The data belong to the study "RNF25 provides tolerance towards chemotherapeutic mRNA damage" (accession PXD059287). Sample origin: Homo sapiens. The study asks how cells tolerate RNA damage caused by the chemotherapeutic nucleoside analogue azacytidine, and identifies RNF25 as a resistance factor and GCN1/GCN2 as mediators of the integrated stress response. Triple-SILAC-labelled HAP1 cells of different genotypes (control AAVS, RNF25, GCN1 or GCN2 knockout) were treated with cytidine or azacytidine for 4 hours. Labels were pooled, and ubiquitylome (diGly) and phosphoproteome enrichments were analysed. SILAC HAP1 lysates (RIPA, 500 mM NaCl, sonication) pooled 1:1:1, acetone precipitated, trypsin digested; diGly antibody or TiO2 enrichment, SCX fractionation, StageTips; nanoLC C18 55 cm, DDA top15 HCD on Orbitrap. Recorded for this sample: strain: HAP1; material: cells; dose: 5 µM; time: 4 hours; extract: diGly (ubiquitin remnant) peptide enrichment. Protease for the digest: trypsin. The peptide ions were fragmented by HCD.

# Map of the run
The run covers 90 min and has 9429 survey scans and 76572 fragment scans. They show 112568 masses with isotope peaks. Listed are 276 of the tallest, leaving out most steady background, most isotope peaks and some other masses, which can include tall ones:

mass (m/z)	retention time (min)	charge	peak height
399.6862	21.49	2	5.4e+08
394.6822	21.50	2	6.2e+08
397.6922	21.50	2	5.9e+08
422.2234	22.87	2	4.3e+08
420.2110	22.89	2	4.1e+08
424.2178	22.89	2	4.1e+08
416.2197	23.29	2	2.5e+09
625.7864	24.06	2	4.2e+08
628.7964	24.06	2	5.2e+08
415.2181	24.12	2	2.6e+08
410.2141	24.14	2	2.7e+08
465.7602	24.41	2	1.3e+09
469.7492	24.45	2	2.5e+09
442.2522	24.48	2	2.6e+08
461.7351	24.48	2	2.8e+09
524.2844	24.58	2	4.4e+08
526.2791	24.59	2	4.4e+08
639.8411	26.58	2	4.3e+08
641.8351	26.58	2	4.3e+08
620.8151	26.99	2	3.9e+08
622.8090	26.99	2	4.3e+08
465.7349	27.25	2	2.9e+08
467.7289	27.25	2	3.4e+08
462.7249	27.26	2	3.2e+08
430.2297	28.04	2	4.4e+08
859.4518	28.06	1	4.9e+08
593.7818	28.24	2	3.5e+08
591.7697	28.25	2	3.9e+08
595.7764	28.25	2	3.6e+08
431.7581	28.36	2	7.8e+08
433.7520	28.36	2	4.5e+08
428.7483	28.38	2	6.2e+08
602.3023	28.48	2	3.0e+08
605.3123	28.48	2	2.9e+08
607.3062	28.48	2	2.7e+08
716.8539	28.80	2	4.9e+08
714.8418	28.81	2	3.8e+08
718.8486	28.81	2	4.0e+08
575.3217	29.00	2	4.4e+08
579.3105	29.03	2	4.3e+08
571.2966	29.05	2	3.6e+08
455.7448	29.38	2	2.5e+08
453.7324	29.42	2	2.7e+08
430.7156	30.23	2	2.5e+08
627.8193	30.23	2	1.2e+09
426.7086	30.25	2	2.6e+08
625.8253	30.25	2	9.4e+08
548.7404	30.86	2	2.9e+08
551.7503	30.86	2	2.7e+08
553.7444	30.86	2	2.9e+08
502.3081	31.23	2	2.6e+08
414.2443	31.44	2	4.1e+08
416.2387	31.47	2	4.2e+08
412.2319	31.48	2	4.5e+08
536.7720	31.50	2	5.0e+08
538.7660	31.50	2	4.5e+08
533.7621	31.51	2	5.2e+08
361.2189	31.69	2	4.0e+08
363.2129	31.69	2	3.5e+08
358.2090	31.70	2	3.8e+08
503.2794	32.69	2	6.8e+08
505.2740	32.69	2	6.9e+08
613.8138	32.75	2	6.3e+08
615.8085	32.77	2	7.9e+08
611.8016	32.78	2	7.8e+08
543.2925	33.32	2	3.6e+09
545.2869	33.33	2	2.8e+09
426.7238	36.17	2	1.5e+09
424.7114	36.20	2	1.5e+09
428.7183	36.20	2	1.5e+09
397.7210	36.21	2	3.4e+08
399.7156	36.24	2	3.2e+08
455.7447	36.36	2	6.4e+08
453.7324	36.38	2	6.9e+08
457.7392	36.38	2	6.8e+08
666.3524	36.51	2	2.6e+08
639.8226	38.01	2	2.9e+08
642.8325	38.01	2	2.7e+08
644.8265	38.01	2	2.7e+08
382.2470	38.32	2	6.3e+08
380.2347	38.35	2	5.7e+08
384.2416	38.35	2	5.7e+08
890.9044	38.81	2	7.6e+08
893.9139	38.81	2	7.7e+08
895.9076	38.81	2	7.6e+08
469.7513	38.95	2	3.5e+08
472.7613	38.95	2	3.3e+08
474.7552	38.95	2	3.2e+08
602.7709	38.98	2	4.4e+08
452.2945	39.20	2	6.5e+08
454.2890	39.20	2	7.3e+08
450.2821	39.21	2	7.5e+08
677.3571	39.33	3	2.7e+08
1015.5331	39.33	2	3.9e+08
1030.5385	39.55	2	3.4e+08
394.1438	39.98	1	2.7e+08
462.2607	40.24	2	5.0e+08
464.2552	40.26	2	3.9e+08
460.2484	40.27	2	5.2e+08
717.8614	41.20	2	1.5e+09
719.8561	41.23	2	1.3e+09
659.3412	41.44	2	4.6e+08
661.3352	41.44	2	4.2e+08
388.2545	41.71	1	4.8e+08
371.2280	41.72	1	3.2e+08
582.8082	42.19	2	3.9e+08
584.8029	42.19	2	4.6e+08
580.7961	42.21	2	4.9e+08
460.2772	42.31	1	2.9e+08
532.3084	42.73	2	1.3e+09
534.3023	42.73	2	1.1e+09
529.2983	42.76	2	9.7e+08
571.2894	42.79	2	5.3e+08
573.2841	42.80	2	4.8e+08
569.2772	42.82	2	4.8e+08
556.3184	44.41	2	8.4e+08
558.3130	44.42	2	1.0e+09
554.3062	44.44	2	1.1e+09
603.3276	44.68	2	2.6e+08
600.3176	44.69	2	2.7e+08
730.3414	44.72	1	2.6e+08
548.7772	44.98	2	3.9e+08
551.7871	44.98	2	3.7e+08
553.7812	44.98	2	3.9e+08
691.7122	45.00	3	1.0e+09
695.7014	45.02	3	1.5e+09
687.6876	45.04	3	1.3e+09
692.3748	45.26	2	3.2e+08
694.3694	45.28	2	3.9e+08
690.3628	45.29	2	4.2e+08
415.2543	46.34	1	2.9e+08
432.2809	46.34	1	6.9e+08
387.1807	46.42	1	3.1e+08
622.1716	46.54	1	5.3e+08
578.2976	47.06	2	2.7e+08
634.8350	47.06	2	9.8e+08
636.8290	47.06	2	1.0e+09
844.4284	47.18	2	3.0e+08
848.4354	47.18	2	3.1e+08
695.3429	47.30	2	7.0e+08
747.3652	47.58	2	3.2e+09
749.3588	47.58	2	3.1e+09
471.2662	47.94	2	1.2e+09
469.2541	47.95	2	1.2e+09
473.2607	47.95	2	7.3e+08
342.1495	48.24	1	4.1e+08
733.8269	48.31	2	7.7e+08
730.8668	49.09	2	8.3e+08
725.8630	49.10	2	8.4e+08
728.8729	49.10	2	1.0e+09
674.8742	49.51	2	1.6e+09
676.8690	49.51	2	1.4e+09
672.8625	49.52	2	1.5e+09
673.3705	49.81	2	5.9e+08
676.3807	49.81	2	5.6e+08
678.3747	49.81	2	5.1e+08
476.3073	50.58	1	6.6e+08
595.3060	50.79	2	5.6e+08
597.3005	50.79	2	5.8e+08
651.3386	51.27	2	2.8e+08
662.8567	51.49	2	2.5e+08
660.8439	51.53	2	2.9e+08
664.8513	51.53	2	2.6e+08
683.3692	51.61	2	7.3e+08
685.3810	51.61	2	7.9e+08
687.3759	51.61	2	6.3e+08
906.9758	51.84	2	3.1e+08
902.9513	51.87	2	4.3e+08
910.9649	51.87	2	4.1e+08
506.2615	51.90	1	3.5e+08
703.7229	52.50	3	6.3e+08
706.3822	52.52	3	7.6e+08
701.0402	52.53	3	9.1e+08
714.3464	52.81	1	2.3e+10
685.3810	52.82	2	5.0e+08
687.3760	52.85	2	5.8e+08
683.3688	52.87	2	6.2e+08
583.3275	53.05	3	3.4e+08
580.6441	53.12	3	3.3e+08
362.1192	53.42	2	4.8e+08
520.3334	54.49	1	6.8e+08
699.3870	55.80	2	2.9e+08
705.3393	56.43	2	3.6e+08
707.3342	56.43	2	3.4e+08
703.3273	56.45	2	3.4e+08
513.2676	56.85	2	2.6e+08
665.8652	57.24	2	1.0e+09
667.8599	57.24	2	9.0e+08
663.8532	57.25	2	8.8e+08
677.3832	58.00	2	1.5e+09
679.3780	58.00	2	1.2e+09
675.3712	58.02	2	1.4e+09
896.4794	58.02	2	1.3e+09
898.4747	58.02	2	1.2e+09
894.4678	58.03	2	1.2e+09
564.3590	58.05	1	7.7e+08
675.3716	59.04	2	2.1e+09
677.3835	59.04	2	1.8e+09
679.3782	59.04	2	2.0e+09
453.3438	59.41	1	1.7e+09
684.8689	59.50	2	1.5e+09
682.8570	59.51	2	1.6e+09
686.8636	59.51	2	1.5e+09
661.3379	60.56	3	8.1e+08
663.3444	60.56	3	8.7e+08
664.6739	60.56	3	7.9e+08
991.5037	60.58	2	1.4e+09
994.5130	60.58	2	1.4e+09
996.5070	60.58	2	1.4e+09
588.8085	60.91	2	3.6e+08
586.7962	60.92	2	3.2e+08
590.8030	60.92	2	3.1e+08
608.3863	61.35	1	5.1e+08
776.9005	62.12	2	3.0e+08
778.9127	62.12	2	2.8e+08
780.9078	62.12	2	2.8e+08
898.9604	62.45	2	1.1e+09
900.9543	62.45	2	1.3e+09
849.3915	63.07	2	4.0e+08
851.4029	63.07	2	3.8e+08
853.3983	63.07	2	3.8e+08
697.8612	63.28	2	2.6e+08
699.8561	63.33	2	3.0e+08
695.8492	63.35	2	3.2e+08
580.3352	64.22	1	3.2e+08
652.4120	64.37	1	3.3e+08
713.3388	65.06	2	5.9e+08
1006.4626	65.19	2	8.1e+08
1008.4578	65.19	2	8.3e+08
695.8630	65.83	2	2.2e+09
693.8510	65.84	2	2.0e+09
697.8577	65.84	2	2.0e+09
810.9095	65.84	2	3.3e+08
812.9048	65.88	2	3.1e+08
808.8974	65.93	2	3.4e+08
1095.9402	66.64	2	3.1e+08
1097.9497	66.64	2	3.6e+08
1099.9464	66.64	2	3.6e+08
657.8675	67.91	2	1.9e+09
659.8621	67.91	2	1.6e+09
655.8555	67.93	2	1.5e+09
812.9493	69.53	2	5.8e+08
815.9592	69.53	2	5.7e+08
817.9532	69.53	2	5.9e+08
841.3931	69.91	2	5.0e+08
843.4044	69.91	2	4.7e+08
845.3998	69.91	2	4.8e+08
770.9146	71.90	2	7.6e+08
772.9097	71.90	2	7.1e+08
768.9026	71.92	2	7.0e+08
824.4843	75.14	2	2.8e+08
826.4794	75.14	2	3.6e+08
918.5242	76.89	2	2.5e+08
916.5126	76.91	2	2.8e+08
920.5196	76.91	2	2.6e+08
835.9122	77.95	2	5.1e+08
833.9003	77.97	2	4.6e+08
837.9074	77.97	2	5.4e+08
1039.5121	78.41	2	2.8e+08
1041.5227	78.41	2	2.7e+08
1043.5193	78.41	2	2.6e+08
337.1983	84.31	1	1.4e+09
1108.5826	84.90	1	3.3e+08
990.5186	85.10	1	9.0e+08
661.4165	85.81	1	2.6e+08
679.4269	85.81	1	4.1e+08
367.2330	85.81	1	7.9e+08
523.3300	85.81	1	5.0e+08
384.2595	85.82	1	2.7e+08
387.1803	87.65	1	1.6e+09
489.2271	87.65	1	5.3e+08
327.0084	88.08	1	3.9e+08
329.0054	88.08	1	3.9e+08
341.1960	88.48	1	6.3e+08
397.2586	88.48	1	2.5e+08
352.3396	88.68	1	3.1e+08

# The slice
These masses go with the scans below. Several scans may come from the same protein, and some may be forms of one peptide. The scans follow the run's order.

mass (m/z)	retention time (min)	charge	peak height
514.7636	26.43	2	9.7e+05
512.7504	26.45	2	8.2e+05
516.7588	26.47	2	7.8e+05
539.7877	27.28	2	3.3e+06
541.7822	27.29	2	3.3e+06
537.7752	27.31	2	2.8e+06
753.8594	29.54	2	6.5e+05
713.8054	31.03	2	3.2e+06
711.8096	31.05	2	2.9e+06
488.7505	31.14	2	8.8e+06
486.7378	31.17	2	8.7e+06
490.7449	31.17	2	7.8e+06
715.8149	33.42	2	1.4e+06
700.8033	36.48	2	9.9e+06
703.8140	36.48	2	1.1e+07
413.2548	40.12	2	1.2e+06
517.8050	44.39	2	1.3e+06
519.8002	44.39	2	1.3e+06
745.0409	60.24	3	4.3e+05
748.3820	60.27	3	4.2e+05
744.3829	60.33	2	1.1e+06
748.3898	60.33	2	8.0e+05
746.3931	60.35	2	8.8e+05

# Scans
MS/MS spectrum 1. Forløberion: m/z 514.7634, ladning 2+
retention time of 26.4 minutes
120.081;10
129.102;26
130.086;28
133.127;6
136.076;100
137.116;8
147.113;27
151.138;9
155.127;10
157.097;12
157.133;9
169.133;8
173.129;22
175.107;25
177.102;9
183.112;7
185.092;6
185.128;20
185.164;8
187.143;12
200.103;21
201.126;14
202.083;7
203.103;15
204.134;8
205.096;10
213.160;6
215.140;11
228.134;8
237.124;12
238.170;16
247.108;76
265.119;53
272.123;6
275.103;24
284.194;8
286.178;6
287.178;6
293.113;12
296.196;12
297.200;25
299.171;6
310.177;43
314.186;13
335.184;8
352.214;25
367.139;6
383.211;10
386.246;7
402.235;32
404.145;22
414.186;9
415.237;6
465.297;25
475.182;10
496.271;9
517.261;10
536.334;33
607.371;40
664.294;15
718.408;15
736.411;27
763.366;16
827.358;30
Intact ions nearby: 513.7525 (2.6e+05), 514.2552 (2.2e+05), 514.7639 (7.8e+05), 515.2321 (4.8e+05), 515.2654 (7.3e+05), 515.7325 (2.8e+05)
Peak assignments: 151.138 = y1 +K[Label:2H(4)]; 238.170 = y2 +S; 352.214 = y3 +N; 465.297 = y4 +L; 536.334 = y5 +A; 607.371 = y6 +A; 736.411 = y7 +E; 293.113 = b2 +EY; 133.127 = y1-H2O; 335.184 = y3-NH3; 718.408 = y7-H2O; 275.103 = b2-H2O; 404.145 = b3-H2O; 475.182 = b4-H2O; 265.119 = a2; 272.123 = int(EAA); 299.171 = int(ALN); 136.076 = imm Y
Best candidate: EYEAALNSK[Label:2H(4)] [near certain]

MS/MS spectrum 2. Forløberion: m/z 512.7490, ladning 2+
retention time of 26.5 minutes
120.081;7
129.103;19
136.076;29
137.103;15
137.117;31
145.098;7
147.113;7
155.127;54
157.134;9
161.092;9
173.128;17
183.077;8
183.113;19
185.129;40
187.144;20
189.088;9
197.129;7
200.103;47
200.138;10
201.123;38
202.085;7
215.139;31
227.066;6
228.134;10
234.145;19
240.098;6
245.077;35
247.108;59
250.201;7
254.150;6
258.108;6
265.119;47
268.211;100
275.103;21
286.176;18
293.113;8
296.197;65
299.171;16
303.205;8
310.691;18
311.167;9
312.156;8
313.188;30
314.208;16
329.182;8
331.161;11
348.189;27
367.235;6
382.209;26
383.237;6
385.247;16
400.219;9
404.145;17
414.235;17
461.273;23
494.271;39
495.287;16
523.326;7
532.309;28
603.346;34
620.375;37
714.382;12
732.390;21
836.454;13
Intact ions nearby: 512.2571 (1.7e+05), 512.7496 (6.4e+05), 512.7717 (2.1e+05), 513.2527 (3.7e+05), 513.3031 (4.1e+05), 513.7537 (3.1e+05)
Relative to scan 1, this peptide measures about 4.03 Da lighter. Recurring here: scan 1's b2. Shifted by that mass: that scan's y1 to 147.113, y2 to 234.145, y3 to 348.189, y4 to 461.273, y5 to 532.309.
Peak assignments: 147.113 = y1 +K; 234.145 = y2 +S; 348.189 = y3 +N; 461.273 = y4 +L; 532.309 = y5 +A; 603.346 = y6 +A; 732.390 = y7 +E; 293.113 = b2 +EY; 129.103 = y1-H2O; 331.161 = y3-NH3; 714.382 = y7-H2O; 275.103 = b2-H2O; 404.145 = b3-H2O; 265.119 = a2; 299.171 = int(ALN); 136.076 = imm Y
Best candidate: EYEAALNSK [near certain]

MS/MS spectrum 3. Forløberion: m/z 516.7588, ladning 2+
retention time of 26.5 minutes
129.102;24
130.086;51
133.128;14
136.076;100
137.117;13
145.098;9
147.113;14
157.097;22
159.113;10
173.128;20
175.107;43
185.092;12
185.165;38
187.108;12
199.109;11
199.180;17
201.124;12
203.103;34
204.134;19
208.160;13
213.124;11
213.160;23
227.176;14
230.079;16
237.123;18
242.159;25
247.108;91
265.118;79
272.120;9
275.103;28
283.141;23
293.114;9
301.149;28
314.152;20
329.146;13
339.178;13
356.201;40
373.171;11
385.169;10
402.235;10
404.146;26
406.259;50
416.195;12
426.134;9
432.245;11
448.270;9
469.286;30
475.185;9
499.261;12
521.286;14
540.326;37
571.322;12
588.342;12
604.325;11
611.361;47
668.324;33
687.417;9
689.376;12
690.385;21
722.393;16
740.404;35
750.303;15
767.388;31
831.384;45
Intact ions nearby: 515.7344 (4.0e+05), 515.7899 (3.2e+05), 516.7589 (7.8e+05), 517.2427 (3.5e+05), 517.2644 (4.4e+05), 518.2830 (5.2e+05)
Relative to scan 2, the neutral mass is about 8.02 Da heavier. Recurring here: that scan's b2. Moved by the same mass: scan 2's y2 to 242.159, y3 to 356.201, y4 to 469.286, y5 to 540.326, y6 to 611.361.
Peak assignments: 242.159 = y2 +SK[Label:13C(6)15N(2)]; 356.201 = y3 +N; 469.286 = y4 +L; 540.326 = y5 +A; 611.361 = y6 +A; 740.404 = y7 +E; 293.114 = b2 +EY; 137.117 = y1-H2O; 339.178 = y3-NH3; 722.393 = y7-H2O; 275.103 = b2-H2O; 404.146 = b3-H2O; 475.185 = b4-H2O; 265.118 = a2; 136.076 = imm Y
Best candidate: EYEAALNSK[Label:13C(6)15N(2)] [near certain]

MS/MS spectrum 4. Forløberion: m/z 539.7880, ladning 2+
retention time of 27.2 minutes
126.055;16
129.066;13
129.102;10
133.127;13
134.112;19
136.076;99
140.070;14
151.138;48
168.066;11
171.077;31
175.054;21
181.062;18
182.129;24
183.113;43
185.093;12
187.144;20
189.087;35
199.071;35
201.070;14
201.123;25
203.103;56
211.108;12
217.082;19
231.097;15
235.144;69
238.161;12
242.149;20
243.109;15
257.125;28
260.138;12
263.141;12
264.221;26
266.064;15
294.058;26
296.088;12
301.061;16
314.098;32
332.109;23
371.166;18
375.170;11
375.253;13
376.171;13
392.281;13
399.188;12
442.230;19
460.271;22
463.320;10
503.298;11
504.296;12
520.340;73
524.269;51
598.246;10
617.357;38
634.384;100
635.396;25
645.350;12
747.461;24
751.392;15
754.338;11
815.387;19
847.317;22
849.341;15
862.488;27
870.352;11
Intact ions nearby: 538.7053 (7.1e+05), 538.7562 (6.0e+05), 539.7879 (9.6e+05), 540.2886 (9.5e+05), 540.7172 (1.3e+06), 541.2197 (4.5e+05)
Peak assignments: 151.138 = y1 +K[Label:2H(4)]; 264.221 = y2 +I; 392.281 = y3 +Q; 463.320 = y4 +A; 520.340 = y5 +G; 634.384 = y6 +N; 747.461 = y7 +L; 862.488 = y8 +D; 217.082 = b2 +ES; 332.109 = b3 +D; 133.127 = y1-H2O; 134.112 = y1-NH3; 375.253 = y3-NH3; 617.357 = y6-NH3; 199.071 = b2-H2O; 314.098 = b3-H2O; 598.246 = b6-H2O; 189.087 = a2; 243.109 = int(NGA); 257.125 = int(GAQ); 371.166 = int(NGAQ)
Best candidate: ESDLNGAQIK[Label:2H(4)] [near certain]

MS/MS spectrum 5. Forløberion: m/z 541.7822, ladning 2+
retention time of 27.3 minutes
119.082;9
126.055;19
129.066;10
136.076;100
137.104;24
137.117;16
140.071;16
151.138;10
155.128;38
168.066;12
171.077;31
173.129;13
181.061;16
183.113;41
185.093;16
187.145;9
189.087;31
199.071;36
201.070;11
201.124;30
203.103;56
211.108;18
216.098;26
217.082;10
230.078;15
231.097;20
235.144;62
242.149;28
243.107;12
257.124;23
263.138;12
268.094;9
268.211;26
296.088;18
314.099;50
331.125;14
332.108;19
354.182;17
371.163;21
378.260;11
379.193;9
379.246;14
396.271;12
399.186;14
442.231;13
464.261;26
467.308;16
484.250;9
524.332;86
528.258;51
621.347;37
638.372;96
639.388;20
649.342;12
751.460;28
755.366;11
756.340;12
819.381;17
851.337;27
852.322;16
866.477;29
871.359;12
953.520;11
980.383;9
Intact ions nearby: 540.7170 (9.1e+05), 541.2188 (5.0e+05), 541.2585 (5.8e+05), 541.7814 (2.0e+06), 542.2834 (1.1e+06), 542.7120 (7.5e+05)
Against scan 4, this peptide measures about 3.99 Da heavier. Recurring here: that scan's b2 and b3. Shifted by that mass: scan 4's y1 to 155.128, y2 to 268.211, y3 to 396.271, y4 to 467.308, y5 to 524.332.
Peak assignments: 155.128 = y1 +K[Label:13C(6)15N(2)]; 268.211 = y2 +I; 396.271 = y3 +Q; 467.308 = y4 +A; 524.332 = y5 +G; 638.372 = y6 +N; 751.460 = y7 +L; 866.477 = y8 +D; 953.520 = y9 +S; 217.082 = b2 +ES; 332.108 = b3 +D; 137.117 = y1-H2O; 378.260 = y3-H2O; 379.246 = y3-NH3; 621.347 = y6-NH3; 199.071 = b2-H2O; 314.099 = b3-H2O; 189.087 = a2; 243.107 = int(NGA); 257.124 = int(GAQ)
Best candidate: ESDLNGAQIK[Label:13C(6)15N(2)] [near certain]

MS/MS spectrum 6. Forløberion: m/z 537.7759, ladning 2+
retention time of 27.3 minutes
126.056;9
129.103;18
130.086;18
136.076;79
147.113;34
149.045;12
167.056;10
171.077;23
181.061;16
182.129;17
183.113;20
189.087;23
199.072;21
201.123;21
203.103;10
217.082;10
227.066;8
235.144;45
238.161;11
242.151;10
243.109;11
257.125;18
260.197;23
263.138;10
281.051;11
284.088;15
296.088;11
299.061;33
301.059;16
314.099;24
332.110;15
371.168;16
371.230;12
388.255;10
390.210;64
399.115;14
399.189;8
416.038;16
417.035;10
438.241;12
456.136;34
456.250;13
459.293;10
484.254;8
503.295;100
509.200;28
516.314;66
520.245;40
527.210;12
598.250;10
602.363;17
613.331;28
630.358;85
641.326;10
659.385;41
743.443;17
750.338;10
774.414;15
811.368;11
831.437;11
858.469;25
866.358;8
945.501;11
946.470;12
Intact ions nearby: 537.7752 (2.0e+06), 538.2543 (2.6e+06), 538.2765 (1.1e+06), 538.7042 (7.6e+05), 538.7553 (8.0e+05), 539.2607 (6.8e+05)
Compared with scan 4, the neutral mass is about 4.02 Da lighter. The peaks in common include scan 4's b2 and b3. Moved by the same mass: scan 4's y1 to 147.113, y2 to 260.197, y3 to 388.255, y4 to 459.293, y5 to 516.314.
Peak assignments: 147.113 = y1 +K; 260.197 = y2 +I; 388.255 = y3 +Q; 459.293 = y4 +A; 516.314 = y5 +G; 630.358 = y6 +N; 743.443 = y7 +L; 858.469 = y8 +D; 945.501 = y9 +S; 217.082 = b2 +ES; 332.110 = b3 +D; 129.103 = y1-H2O; 130.086 = y1-NH3; 371.230 = y3-NH3; 613.331 = y6-NH3; 199.072 = b2-H2O; 314.099 = b3-H2O; 598.250 = b6-H2O; 189.087 = a2; 243.109 = int(NGA); 257.125 = int(GAQ); 371.168 = int(NGAQ)
Best candidate: ESDLNGAQIK [near certain]

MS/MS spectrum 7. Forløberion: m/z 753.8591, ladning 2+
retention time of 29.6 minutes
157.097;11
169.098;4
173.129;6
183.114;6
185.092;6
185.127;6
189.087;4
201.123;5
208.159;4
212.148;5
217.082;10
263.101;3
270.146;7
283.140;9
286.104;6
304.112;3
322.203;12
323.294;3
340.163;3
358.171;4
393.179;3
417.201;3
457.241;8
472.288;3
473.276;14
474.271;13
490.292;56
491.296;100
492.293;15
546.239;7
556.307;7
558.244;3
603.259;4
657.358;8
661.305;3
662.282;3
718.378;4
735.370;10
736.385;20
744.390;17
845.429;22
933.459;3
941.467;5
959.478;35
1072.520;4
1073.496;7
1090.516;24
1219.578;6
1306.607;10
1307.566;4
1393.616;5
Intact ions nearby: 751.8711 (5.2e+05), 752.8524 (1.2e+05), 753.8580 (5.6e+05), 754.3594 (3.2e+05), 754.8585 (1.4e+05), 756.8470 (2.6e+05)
Peak assignments: 185.127 = y1 +R[Label:13C(6)15N(4)]; 457.241 = y4 +NSA; 556.307 = y5 +V; 657.358 = y6 +T; 744.390 = y7 +S; 845.429 = y8 +T; 959.478 = y9 +N; 1090.516 = y10 +M; 1219.578 = y11 +E; 1306.607 = y12 +S; 1393.616 = y13 +S; 201.123 = b2 +LS; 417.201 = b4 +SE; 662.282 = b6 +MN; 941.467 = y9-H2O; 1072.520 = y10-H2O; 1073.496 = y10-NH3; 183.114 = b2-H2O; 270.146 = b3-H2O; 173.129 = a2; 286.104 = int(SSE-H2O); 304.112 = int(SSE)
Best candidate: LSSEMNTSTVNSAR[Label:13C(6)15N(4)] [near certain]

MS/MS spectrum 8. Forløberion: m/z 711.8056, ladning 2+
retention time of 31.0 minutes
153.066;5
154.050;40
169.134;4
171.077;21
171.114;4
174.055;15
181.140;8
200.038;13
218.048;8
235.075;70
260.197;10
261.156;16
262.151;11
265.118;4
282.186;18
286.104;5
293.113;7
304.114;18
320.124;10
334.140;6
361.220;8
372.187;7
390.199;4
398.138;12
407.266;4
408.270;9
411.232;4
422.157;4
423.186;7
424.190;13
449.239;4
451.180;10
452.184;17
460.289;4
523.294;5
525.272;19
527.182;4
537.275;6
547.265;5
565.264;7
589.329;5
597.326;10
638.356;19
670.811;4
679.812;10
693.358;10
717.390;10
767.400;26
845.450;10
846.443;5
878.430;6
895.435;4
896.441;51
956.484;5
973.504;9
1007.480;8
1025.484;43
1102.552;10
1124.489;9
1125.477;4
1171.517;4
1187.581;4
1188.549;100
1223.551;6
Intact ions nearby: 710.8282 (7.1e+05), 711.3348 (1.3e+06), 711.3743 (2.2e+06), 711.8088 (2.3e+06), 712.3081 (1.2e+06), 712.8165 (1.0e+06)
Peak assignments: 181.140 = y1 +R[Label:13C(6)]; 282.186 = y2 +T; 411.232 = y3 +E; 525.272 = y4 +N; 638.356 = y5 +I; 767.400 = y6 +E; 896.441 = y7 +E; 1025.484 = y8 +E; 1188.549 = y9 +Y; 235.075 = b2 +SM[Oxidation]; 398.138 = b3 +Y; 527.182 = b4 +E; 878.430 = y7-H2O; 1007.480 = y8-H2O; 1171.517 = y9-NH3; 171.077 = b2-CH4SO; 334.140 = b3-CH4SO; 679.812 = precursor-CH4SO^2+; 265.118 = int(YE-CO); 293.113 = int(YE); 422.157 = int(YEE)
Best candidate: SM[Oxidation]YEEEINETR[Label:13C(6)] [very likely]

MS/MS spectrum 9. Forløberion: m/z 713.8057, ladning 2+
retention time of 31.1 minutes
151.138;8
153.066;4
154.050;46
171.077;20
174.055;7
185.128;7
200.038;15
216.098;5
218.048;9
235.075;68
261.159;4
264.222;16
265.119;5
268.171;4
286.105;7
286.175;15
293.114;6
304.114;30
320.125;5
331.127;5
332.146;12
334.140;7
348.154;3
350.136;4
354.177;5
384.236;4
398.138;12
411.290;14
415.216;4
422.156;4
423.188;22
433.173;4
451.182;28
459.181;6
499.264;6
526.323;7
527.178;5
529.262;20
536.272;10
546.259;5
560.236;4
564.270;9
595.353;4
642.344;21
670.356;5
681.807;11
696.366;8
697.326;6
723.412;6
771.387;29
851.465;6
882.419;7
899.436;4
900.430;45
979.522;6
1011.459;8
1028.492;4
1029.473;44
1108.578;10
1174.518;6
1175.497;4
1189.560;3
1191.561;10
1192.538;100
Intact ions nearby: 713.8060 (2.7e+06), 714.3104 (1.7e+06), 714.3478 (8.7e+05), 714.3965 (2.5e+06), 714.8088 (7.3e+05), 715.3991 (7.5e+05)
Against scan 8, the neutral mass is about 4.00 Da heavier. The peaks in common include that scan's b2, b3 and b4. Shifted by that mass: scan 8's y4 to 529.262, y5 to 642.344, y6 to 771.387, y7 to 900.430, y8 to 1029.473.
Peak assignments: 185.128 = y1 +R[Label:13C(6)15N(4)]; 286.175 = y2 +T; 415.216 = y3 +E; 529.262 = y4 +N; 642.344 = y5 +I; 771.387 = y6 +E; 900.430 = y7 +E; 1029.473 = y8 +E; 1192.538 = y9 +Y; 235.075 = b2 +SM[Oxidation]; 398.138 = b3 +Y; 527.178 = b4 +E; 882.419 = y7-H2O; 1011.459 = y8-H2O; 1174.518 = y9-H2O; 171.077 = b2-CH4SO; 334.140 = b3-CH4SO; 681.807 = precursor-CH4SO^2+; 265.119 = int(YE-CO); 293.114 = int(YE); 422.156 = int(YEE)
Best candidate: SM[Oxidation]YEEEINETR[Label:13C(6)15N(4)] [near certain]

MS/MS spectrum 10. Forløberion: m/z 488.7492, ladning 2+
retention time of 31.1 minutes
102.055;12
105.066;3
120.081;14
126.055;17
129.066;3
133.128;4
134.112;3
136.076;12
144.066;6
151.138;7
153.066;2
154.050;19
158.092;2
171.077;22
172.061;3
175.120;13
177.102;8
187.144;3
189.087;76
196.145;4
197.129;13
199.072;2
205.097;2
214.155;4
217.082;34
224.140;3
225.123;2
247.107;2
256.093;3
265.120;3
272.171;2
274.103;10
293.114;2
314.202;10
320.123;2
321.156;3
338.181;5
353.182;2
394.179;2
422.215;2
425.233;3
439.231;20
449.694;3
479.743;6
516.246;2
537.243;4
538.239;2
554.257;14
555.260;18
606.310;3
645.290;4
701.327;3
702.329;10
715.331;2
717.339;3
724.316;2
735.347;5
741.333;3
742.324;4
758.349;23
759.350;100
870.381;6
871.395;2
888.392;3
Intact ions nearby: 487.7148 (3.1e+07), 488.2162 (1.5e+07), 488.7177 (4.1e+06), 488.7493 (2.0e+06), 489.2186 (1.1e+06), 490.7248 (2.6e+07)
Peak assignments: 151.138 = y1 +K[Label:2H(4)]; 314.202 = y2 +Y; 606.310 = y4 +YE; 735.347 = y5 +E; 133.128 = y1-H2O; 134.112 = y1-NH3; 425.233 = y3-H2O; 717.339 = y5-H2O; 224.140 = b2-H2O; 225.123 = b2-NH3; 353.182 = b3-H2O; 516.246 = b4-H2O; 645.290 = b5-H2O; 214.155 = a2; 479.743 = precursor-H2O^2+; 102.055 = imm E; 136.076 = imm Y
Best candidate: QIEYEYK[Label:2H(4)] [very likely]

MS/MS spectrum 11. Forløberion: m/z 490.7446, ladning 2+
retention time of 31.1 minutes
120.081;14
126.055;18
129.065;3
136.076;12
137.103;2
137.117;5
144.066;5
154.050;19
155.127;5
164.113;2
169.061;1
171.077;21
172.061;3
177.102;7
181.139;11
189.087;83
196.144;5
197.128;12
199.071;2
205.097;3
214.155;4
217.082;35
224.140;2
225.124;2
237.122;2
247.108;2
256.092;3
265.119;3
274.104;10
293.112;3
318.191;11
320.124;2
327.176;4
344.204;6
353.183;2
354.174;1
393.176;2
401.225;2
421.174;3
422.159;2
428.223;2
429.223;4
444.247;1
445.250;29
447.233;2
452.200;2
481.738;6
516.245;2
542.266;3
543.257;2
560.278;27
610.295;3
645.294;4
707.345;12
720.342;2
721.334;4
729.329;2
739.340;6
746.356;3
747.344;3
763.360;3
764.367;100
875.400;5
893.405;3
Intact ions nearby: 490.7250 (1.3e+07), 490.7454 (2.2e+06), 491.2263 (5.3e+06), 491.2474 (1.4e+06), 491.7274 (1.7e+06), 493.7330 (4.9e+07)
Against scan 10, the neutral mass is about 3.99 Da heavier. Moved by the same mass: scan 10's y1 to 155.127, y2 to 318.191, y4 to 610.295, y5 to 739.340.
Peak assignments: 155.127 = y1 +K[Label:13C(6)15N(2)]; 318.191 = y2 +Y; 447.233 = y3 +E; 610.295 = y4 +Y; 739.340 = y5 +E; 137.117 = y1-H2O; 429.223 = y3-H2O; 721.334 = y5-H2O; 224.140 = b2-H2O; 225.124 = b2-NH3; 353.183 = b3-H2O; 516.245 = b4-H2O; 645.294 = b5-H2O; 214.155 = a2; 481.738 = precursor-H2O^2+; 136.076 = imm Y
Best candidate: QIEYEYK[Label:13C(6)15N(2)] [very likely]

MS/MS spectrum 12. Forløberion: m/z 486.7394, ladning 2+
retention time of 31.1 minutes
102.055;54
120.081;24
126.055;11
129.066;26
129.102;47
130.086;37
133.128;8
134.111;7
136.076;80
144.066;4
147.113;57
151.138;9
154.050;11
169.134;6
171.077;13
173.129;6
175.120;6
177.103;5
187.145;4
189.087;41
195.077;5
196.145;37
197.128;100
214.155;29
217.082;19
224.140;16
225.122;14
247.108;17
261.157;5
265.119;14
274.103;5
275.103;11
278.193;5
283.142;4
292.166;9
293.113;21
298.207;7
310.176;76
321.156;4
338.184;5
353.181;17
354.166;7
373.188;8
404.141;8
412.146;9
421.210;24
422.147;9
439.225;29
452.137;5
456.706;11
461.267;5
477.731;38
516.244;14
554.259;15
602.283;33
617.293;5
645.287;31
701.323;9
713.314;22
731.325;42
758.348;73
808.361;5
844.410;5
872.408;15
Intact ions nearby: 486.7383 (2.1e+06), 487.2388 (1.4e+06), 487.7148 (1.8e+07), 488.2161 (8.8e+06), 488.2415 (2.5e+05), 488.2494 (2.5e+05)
Relative to scan 10, this peptide measures about 4.02 Da lighter. Shifted by that mass: scan 10's y1 to 147.113, y2 to 310.176, y4 to 602.283, y5 to 731.325.
Peak assignments: 147.113 = y1 +K; 310.176 = y2 +Y; 602.283 = y4 +YE; 731.325 = y5 +E; 844.410 = y6 +I; 129.102 = y1-H2O; 130.086 = y1-NH3; 292.166 = y2-H2O; 421.210 = y3-H2O; 713.314 = y5-H2O; 224.140 = b2-H2O; 225.122 = b2-NH3; 353.181 = b3-H2O; 354.166 = b3-NH3; 516.244 = b4-H2O; 645.287 = b5-H2O; 214.155 = a2; 477.731 = precursor-H2O^2+; 265.119 = int(EY-CO); 275.103 = int(EY-H2O); 293.113 = int(EY); 102.055 = imm E; 136.076 = imm Y
Best candidate: QIEYEYK [near certain]
Apparently also in the isolation window: SEGFDTYR, 2+, precursor 487.71. Ions: 175.120 = y1; 217.082 = b2; 274.103 = b3; 338.184 = y2; 554.259 = y4; 701.323 = y5; 758.348 = y6

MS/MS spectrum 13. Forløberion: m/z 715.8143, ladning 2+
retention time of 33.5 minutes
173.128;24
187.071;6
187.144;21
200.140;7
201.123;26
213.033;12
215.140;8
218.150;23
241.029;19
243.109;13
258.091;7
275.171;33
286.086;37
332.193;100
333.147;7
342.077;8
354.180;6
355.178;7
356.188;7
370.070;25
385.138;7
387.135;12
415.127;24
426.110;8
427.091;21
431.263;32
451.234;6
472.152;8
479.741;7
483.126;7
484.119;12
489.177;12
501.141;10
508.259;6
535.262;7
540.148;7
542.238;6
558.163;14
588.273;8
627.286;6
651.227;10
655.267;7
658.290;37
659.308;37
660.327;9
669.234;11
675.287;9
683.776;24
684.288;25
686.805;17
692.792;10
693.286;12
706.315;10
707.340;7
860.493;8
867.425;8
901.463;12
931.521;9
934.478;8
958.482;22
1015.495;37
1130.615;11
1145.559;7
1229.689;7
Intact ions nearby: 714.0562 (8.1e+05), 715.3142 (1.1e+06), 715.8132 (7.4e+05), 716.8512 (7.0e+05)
Peak assignments: 218.150 = y2 +AK; 275.171 = y3 +G; 332.193 = y4 +G; 431.263 = y5 +V; 659.308 = y6 +C[+125.0477]; 958.482 = y8 +K[+114.0429]G; 479.741 = y8^2+; 1015.495 = y9 +G; 508.259 = y9^2+; 286.086 = b2 +C[+125.0477]G; 415.127 = b3 +E; 472.152 = b4 +G; 200.140 = y2-H2O; 201.123 = y2-NH3; 258.091 = a2; 387.135 = a3; 706.315 = precursor-H2O^2+; 187.071 = int(GE)
Best candidate: C[+125.0477]GEGK[+114.0429]GC[+125.0477]VGGAK picked at isotope +1 [very likely]

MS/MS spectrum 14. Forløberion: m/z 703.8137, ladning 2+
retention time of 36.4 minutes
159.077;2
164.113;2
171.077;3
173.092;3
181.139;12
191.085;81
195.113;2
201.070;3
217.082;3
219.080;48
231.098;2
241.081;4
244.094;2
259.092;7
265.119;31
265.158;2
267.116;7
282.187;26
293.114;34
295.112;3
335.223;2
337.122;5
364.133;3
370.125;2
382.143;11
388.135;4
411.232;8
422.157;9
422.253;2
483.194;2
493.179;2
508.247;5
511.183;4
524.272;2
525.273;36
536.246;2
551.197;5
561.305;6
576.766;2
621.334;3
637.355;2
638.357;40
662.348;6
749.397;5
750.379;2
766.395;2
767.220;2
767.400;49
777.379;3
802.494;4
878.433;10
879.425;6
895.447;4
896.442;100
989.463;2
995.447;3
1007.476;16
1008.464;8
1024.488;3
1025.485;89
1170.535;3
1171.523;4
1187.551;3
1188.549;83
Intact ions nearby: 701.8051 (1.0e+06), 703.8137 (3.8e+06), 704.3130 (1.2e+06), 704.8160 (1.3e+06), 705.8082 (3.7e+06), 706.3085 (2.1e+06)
Against scan 8, the neutral mass is about 15.98 Da lighter. Recurring here: that scan's y2, y3, y4, y5, y6, y7, y8 and y9.
Peak assignments: 181.139 = y1 +R[Label:13C(6)]; 282.187 = y2 +T; 411.232 = y3 +E; 525.273 = y4 +N; 638.357 = y5 +I; 767.400 = y6 +E; 896.442 = y7 +E; 1025.485 = y8 +E; 1188.549 = y9 +Y; 219.080 = b2 +SM; 382.143 = b3 +Y; 511.183 = b4 +E; 164.113 = y1-NH3; 265.158 = y2-NH3; 508.247 = y4-NH3; 621.334 = y5-NH3; 750.379 = y6-NH3; 878.433 = y7-H2O; 1007.476 = y8-H2O; 1008.464 = y8-NH3; 1170.535 = y9-H2O; 1171.523 = y9-NH3; 201.070 = b2-H2O; 364.133 = b3-H2O; 493.179 = b4-H2O; 191.085 = a2; 483.194 = a4; 231.098 = int(ET); 241.081 = int(EE-H2O); 244.094 = int(NE); 259.092 = int(EE); 265.119 = int(YE-CO); 267.116 = int(MY-CO); 293.114 = int(YE); 295.112 = int(MY); 370.125 = int(EEE-H2O); 388.135 = int(EEE); 422.157 = int(YEE); 551.197 = int(YEEE)
Best candidate: SMYEEEINETR[Label:13C(6)] [near certain]

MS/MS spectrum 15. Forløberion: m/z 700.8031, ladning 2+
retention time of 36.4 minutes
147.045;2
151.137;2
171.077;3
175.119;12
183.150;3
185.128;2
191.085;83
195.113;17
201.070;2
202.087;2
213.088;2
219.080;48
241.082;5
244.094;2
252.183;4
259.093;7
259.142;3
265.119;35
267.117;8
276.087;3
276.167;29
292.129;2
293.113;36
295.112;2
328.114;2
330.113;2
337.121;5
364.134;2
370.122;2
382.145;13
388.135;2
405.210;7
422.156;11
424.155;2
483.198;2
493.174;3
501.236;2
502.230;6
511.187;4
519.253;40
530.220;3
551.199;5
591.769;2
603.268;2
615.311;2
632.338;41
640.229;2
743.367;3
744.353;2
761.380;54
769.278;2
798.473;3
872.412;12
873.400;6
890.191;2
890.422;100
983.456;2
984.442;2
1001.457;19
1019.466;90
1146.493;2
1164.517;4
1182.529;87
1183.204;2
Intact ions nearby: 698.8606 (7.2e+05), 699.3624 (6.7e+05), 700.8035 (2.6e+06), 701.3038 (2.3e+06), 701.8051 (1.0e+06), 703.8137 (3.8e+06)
Compared with scan 14, the neutral mass is about 6.02 Da lighter. The peaks in common include that scan's b2, b3 and b4. Moved by the same mass: scan 14's y1 to 175.119, y2 to 276.167, y3 to 405.210, y4 to 519.253, y5 to 632.338.
Peak assignments: 175.119 = y1 +R; 276.167 = y2 +T; 405.210 = y3 +E; 519.253 = y4 +N; 632.338 = y5 +I; 761.380 = y6 +E; 890.422 = y7 +E; 1019.466 = y8 +E; 1182.529 = y9 +Y; 591.769 = y9^2+; 219.080 = b2 +SM; 382.145 = b3 +Y; 511.187 = b4 +E; 640.229 = b5 +E; 769.278 = b6 +E; 259.142 = y2-NH3; 502.230 = y4-NH3; 615.311 = y5-NH3; 743.367 = y6-H2O; 744.353 = y6-NH3; 872.412 = y7-H2O; 873.400 = y7-NH3; 1001.457 = y8-H2O; 1164.517 = y9-H2O; 201.070 = b2-H2O; 364.134 = b3-H2O; 493.174 = b4-H2O; 191.085 = a2; 241.082 = int(EE-H2O); 244.094 = int(NE); 259.093 = int(EE); 265.119 = int(YE-CO); 267.117 = int(MY-CO); 293.113 = int(YE); 295.112 = int(MY); 370.122 = int(EEE-H2O); 388.135 = int(EEE); 422.156 = int(YEE); 424.155 = int(MYE); 551.199 = int(YEEE)
Best candidate: SMYEEEINETR [near certain]

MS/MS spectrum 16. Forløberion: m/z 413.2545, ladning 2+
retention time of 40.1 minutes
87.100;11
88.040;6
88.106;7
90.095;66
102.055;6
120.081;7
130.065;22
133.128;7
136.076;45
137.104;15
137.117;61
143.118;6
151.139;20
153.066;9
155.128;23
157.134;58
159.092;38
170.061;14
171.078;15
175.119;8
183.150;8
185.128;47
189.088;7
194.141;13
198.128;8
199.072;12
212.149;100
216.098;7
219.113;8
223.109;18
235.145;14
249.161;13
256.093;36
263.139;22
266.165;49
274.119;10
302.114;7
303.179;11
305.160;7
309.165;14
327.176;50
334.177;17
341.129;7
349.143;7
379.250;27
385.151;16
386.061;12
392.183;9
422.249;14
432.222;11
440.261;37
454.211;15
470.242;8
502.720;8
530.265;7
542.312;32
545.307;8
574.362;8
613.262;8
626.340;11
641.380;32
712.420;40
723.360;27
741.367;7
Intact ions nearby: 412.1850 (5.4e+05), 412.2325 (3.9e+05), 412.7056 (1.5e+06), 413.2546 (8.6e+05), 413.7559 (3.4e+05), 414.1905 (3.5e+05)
Peak assignments: 151.139 = y1 +K[Label:2H(4)]; 266.165 = y2 +D; 379.250 = y3 +I; 542.312 = y4 +Y; 641.380 = y5 +V; 712.420 = y6 +A; 185.128 = b2 +LA; 133.128 = y1-H2O; 157.134 = a2; 334.177 = int(AVY); 392.183 = int(YID); 88.040 = imm D; 136.076 = imm Y
Best candidate: LAVYIDK[Label:2H(4)] [near certain]

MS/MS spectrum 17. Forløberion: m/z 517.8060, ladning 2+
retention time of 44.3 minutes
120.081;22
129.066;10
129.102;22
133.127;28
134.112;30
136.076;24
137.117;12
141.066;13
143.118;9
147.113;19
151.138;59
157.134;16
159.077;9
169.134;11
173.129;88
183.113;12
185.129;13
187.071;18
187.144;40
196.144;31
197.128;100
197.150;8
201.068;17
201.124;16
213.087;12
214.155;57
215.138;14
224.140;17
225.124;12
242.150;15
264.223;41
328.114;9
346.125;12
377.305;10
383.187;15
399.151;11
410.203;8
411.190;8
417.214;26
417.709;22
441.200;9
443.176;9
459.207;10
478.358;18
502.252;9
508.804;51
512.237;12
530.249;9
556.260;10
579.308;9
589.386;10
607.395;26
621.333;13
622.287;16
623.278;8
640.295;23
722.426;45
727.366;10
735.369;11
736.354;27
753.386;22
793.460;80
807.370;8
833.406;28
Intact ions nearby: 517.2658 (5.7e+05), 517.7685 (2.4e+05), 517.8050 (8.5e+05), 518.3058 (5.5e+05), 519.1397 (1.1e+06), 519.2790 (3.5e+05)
Peak assignments: 151.138 = y1 +K[Label:2H(4)]; 264.223 = y2 +L; 377.305 = y3 +L; 478.358 = y4 +T; 607.395 = y5 +E; 722.426 = y6 +D; 793.460 = y7 +A; 242.150 = b2 +QL; 133.127 = y1-H2O; 134.112 = y1-NH3; 589.386 = y5-H2O; 224.140 = b2-H2O; 225.124 = b2-NH3; 410.203 = b4-H2O; 411.190 = b4-NH3; 640.295 = b6-H2O; 753.386 = b7-H2O; 214.155 = a2; 508.804 = precursor-H2O^2+; 328.114 = int(DET-H2O); 346.125 = int(DET); 459.207 = int(DETL)
Best candidate: QLADETLLK[Label:2H(4)] [near certain]

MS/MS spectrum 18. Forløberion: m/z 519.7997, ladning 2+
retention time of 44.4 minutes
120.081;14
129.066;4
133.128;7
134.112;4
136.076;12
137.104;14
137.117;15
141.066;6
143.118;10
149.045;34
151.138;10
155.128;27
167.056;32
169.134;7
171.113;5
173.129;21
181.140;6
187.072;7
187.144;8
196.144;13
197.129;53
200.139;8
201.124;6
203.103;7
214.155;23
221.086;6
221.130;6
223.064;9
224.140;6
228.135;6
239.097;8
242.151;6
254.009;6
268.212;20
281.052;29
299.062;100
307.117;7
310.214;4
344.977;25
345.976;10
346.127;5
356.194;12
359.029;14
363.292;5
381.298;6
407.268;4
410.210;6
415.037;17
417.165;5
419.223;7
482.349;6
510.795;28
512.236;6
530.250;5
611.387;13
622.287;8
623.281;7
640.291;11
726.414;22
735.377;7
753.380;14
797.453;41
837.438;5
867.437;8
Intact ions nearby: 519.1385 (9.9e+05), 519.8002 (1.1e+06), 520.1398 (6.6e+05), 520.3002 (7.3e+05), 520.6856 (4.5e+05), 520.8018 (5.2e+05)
Against scan 17, this peptide measures about 3.99 Da heavier. The peaks in common include that scan's b2. Moved by the same mass: scan 17's y1 to 155.128, y2 to 268.212, y3 to 381.298, y4 to 482.349, y5 to 611.387.
Peak assignments: 155.128 = y1 +K[Label:13C(6)15N(2)]; 268.212 = y2 +L; 381.298 = y3 +L; 482.349 = y4 +T; 611.387 = y5 +E; 726.414 = y6 +D; 797.453 = y7 +A; 242.151 = b2 +QL; 137.117 = y1-H2O; 224.140 = b2-H2O; 410.210 = b4-H2O; 640.291 = b6-H2O; 753.380 = b7-H2O; 214.155 = a2; 510.795 = precursor-H2O^2+; 346.127 = int(DET); 417.165 = int(ADET)
Best candidate: QLADETLLK[Label:13C(6)15N(2)] [near certain]

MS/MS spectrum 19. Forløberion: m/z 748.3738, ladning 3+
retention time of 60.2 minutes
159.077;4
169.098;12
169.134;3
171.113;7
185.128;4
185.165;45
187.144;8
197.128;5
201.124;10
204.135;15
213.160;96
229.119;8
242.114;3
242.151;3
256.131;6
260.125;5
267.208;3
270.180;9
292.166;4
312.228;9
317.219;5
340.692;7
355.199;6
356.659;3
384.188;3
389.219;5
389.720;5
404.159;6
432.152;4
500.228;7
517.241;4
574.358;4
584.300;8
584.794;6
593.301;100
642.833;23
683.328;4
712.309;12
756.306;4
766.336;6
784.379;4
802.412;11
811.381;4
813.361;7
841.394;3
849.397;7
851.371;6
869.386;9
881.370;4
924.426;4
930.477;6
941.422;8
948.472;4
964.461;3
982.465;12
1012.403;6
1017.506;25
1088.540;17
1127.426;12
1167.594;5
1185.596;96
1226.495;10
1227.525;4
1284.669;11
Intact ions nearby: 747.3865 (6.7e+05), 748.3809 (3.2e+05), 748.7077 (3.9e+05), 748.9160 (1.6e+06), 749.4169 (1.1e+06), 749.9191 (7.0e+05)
Peak assignments: 185.128 = y1 +R[Label:13C(6)15N(4)]; 500.228 = y4 +GEE; 712.309 = y6 +PD; 356.659 = y6^2+; 813.361 = y7 +T; 941.422 = y8 +Q; 159.077 = b2 +SA; 260.125 = b3 +T; 1088.540 = b11; 784.379 = y14-H2O^2+; 242.114 = b3-H2O; 355.199 = b4-H2O; 1284.669 = b13-H2O
Best candidate: SATIVADLSETTIQTPDGEER[Label:13C(6)15N(4)] [likely]

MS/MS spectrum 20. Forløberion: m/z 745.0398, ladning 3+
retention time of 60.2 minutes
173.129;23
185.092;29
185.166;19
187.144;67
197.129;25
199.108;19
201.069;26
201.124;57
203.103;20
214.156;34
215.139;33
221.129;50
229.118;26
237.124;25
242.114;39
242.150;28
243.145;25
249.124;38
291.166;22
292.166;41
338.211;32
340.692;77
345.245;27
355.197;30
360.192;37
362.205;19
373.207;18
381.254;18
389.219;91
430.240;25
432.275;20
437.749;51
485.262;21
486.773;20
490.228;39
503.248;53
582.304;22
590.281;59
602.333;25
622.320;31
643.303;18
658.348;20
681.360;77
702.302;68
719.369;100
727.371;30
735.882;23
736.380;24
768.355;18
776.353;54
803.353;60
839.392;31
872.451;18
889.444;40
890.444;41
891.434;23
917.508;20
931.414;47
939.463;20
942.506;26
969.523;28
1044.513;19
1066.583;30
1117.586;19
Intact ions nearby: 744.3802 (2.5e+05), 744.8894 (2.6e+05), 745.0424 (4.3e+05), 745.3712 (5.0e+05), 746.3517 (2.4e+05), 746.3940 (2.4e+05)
Peak assignments: 490.228 = y4; 702.302 = y6 +PD; 803.353 = y7 +T; 931.414 = y8 +Q; 1044.513 = y9 +I; 373.207 = b4; 658.348 = b7 +VAD; 242.114 = b3-H2O; 355.197 = b4-H2O
Best candidate: SATIVADLSETTIQTPDGEER [very likely]
Apparently also in the isolation window: GGGVTNLLWSPDGSK, 2+, precursor 744.38. Ions: 291.166 = y3; 503.248 = y5; 590.281 = y6; 889.444 = y8

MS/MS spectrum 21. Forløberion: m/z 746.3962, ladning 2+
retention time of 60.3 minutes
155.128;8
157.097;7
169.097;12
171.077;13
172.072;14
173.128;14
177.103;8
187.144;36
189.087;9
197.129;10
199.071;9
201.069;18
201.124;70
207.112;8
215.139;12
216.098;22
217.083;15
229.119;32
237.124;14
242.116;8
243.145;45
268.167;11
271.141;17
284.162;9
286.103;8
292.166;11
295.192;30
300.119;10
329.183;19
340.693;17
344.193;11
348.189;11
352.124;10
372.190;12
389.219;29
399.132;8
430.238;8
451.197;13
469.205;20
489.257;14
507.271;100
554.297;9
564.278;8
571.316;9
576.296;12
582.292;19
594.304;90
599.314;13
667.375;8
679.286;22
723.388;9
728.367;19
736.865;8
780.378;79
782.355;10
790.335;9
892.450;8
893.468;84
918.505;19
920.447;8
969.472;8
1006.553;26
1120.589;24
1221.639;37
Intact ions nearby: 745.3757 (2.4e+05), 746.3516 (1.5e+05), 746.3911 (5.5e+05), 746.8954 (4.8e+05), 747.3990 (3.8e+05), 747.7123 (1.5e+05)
Peak assignments: 295.192 = y3 +GSK[Label:2H(4)]; 507.271 = y5 +PD; 594.304 = y6 +S; 780.378 = y7 +W; 893.468 = y8 +L; 1006.553 = y9 +L; 1120.589 = y10 +N; 1221.639 = y11 +T; 172.072 = b3 +GGG; 271.141 = b4 +V; 372.190 = b5 +T; 599.314 = b7 +NL; 489.257 = y5-H2O; 576.296 = y6-H2O; 469.205 = b6-NH3; 582.292 = b7-NH3; 243.145 = a4; 344.193 = a5; 157.097 = int(GV); 173.128 = int(VT-CO); 201.124 = int(VT); 216.098 = int(TN); 300.119 = int(SPD); 329.183 = int(TNL)
Best candidate: GGGVTNLLWSPDGSK[Label:2H(4)] [near certain]

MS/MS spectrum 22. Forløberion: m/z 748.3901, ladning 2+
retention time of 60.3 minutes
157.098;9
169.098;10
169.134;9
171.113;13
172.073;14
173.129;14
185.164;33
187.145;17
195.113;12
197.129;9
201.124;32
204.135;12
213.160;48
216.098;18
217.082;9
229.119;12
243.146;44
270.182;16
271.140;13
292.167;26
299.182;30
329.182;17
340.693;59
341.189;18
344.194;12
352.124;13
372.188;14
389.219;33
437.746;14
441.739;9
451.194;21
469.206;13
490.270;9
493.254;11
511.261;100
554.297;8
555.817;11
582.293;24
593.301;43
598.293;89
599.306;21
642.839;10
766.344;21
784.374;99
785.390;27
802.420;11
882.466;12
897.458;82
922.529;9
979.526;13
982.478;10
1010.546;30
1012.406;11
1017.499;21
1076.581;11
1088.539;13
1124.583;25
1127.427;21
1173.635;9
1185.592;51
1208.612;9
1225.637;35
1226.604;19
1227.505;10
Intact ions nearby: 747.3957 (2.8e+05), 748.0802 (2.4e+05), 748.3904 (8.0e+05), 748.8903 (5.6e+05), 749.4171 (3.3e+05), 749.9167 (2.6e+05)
Against scan 21, the neutral mass is about 3.99 Da heavier. Shared peaks include that scan's b3, b4 and b5. Shifted by that mass: scan 21's y3 to 299.182, y5 to 511.261, y6 to 598.293, y7 to 784.374, y8 to 897.458.
Peak assignments: 299.182 = y3 +GSK[Label:13C(6)15N(2)]; 511.261 = y5 +PD; 598.293 = y6 +S; 784.374 = y7 +W; 897.458 = y8 +L; 1010.546 = y9 +L; 1124.583 = y10 +N; 1225.637 = y11 +T; 172.073 = b3 +GGG; 271.140 = b4 +V; 372.188 = b5 +T; 493.254 = y5-H2O; 1208.612 = y11-NH3; 469.206 = b6-NH3; 582.293 = b7-NH3; 243.146 = a4; 344.194 = a5; 157.098 = int(GV); 173.129 = int(VT-CO); 201.124 = int(VT); 216.098 = int(TN); 329.182 = int(TNL)
Best candidate: GGGVTNLLWSPDGSK[Label:13C(6)15N(2)] [near certain]

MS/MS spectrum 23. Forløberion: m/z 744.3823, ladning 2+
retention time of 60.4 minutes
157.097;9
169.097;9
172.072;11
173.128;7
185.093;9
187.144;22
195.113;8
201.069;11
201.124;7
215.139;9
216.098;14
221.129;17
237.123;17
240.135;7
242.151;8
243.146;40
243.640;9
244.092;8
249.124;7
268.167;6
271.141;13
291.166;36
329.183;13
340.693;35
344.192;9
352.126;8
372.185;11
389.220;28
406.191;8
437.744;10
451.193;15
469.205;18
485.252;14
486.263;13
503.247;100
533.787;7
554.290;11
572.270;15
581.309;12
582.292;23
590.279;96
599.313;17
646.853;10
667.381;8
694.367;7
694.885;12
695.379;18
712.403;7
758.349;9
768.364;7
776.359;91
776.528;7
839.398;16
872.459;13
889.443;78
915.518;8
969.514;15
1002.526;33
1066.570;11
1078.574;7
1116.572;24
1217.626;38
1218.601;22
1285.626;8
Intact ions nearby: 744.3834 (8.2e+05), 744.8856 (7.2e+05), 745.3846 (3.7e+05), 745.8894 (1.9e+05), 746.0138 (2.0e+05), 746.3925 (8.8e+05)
Relative to scan 21, the neutral mass is about 4.03 Da lighter. Recurring here: scan 21's b3, b4, b5 and b7. Moved by the same mass: scan 21's y3 to 291.166, y5 to 503.247, y6 to 590.279, y7 to 776.359, y8 to 889.443.
Peak assignments: 291.166 = y3 +GSK; 406.191 = y4 +D; 503.247 = y5 +P; 590.279 = y6 +S; 776.359 = y7 +W; 889.443 = y8 +L; 1002.526 = y9 +L; 1116.572 = y10 +N; 1217.626 = y11 +T; 172.072 = b3 +GGG; 271.141 = b4 +V; 372.185 = b5 +T; 599.313 = b7 +NL; 712.403 = b8 +L; 572.270 = y6-H2O; 758.349 = y7-H2O; 469.205 = b6-NH3; 581.309 = b7-H2O; 582.292 = b7-NH3; 695.379 = b8-NH3; 243.146 = a4; 344.192 = a5; 157.097 = int(GV); 173.128 = int(VT-CO); 185.093 = int(SP); 201.124 = int(VT); 216.098 = int(TN); 329.183 = int(TNL)
Best candidate: GGGVTNLLWSPDGSK [near certain]

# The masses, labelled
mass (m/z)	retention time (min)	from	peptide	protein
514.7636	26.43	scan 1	EYEAALNSK[Label:2H(4)]	LMNB1
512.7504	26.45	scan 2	EYEAALNSK	LMNB1
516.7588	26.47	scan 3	EYEAALNSK[Label:13C(6)15N(2)]	LMNB1
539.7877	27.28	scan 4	ESDLNGAQIK[Label:2H(4)]	LMNB1
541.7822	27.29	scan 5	ESDLNGAQIK[Label:13C(6)15N(2)]	LMNB1
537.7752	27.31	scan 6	ESDLNGAQIK	LMNB1
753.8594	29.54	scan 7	LSSEMNTSTVNSAR[Label:13C(6)15N(4)]	LMNB1
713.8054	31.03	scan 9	SM[Oxidation]YEEEINETR[Label:13C(6)15N(4)]	LMNB1
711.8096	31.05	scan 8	SM[Oxidation]YEEEINETR[Label:13C(6)]	LMNB1
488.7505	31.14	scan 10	QIEYEYK[Label:2H(4)]	LMNB1
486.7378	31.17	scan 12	QIEYEYK	LMNB1
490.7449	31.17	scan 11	QIEYEYK[Label:13C(6)15N(2)]	LMNB1
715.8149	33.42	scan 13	C[+125.0477]GEGK[+114.0429]GC[+125.0477]VGGAK picked at isotope +1	AAAS
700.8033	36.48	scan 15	SMYEEEINETR	LMNB1
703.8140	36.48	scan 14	SMYEEEINETR[Label:13C(6)]	LMNB1
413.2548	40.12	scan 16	LAVYIDK[Label:2H(4)]	LMNB1
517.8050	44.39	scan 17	QLADETLLK[Label:2H(4)]	LMNB1
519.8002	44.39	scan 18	QLADETLLK[Label:13C(6)15N(2)]	LMNB1
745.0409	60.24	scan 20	SATIVADLSETTIQTPDGEER	AAAS
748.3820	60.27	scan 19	SATIVADLSETTIQTPDGEER[Label:13C(6)15N(4)] (uncertain)	AAAS, if the peptide is right
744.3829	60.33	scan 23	GGGVTNLLWSPDGSK	AAAS
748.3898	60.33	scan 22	GGGVTNLLWSPDGSK[Label:13C(6)15N(2)]	AAAS
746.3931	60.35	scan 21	GGGVTNLLWSPDGSK[Label:2H(4)]	AAAS

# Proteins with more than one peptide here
- Scans 1, 2, 3, 4, 5, 6, 7, 8, 9, 10, 11, 12, 14, 15, 16, 17 and 18: 7 peptides of Lamin-B1 (LMNB1, P20700). These scans cover residues 43-49, 125-134, 137-145, 183-191, 210-220, 235-241 and 277-290 of its 586 residues.
- Scans 13, 20, 21, 22 and 23: 3 peptides of Aladin (AAAS, Q9NRG9). These scans cover residues 287-301 and 362-394 of its 546 residues. Scan 19 may belong here too.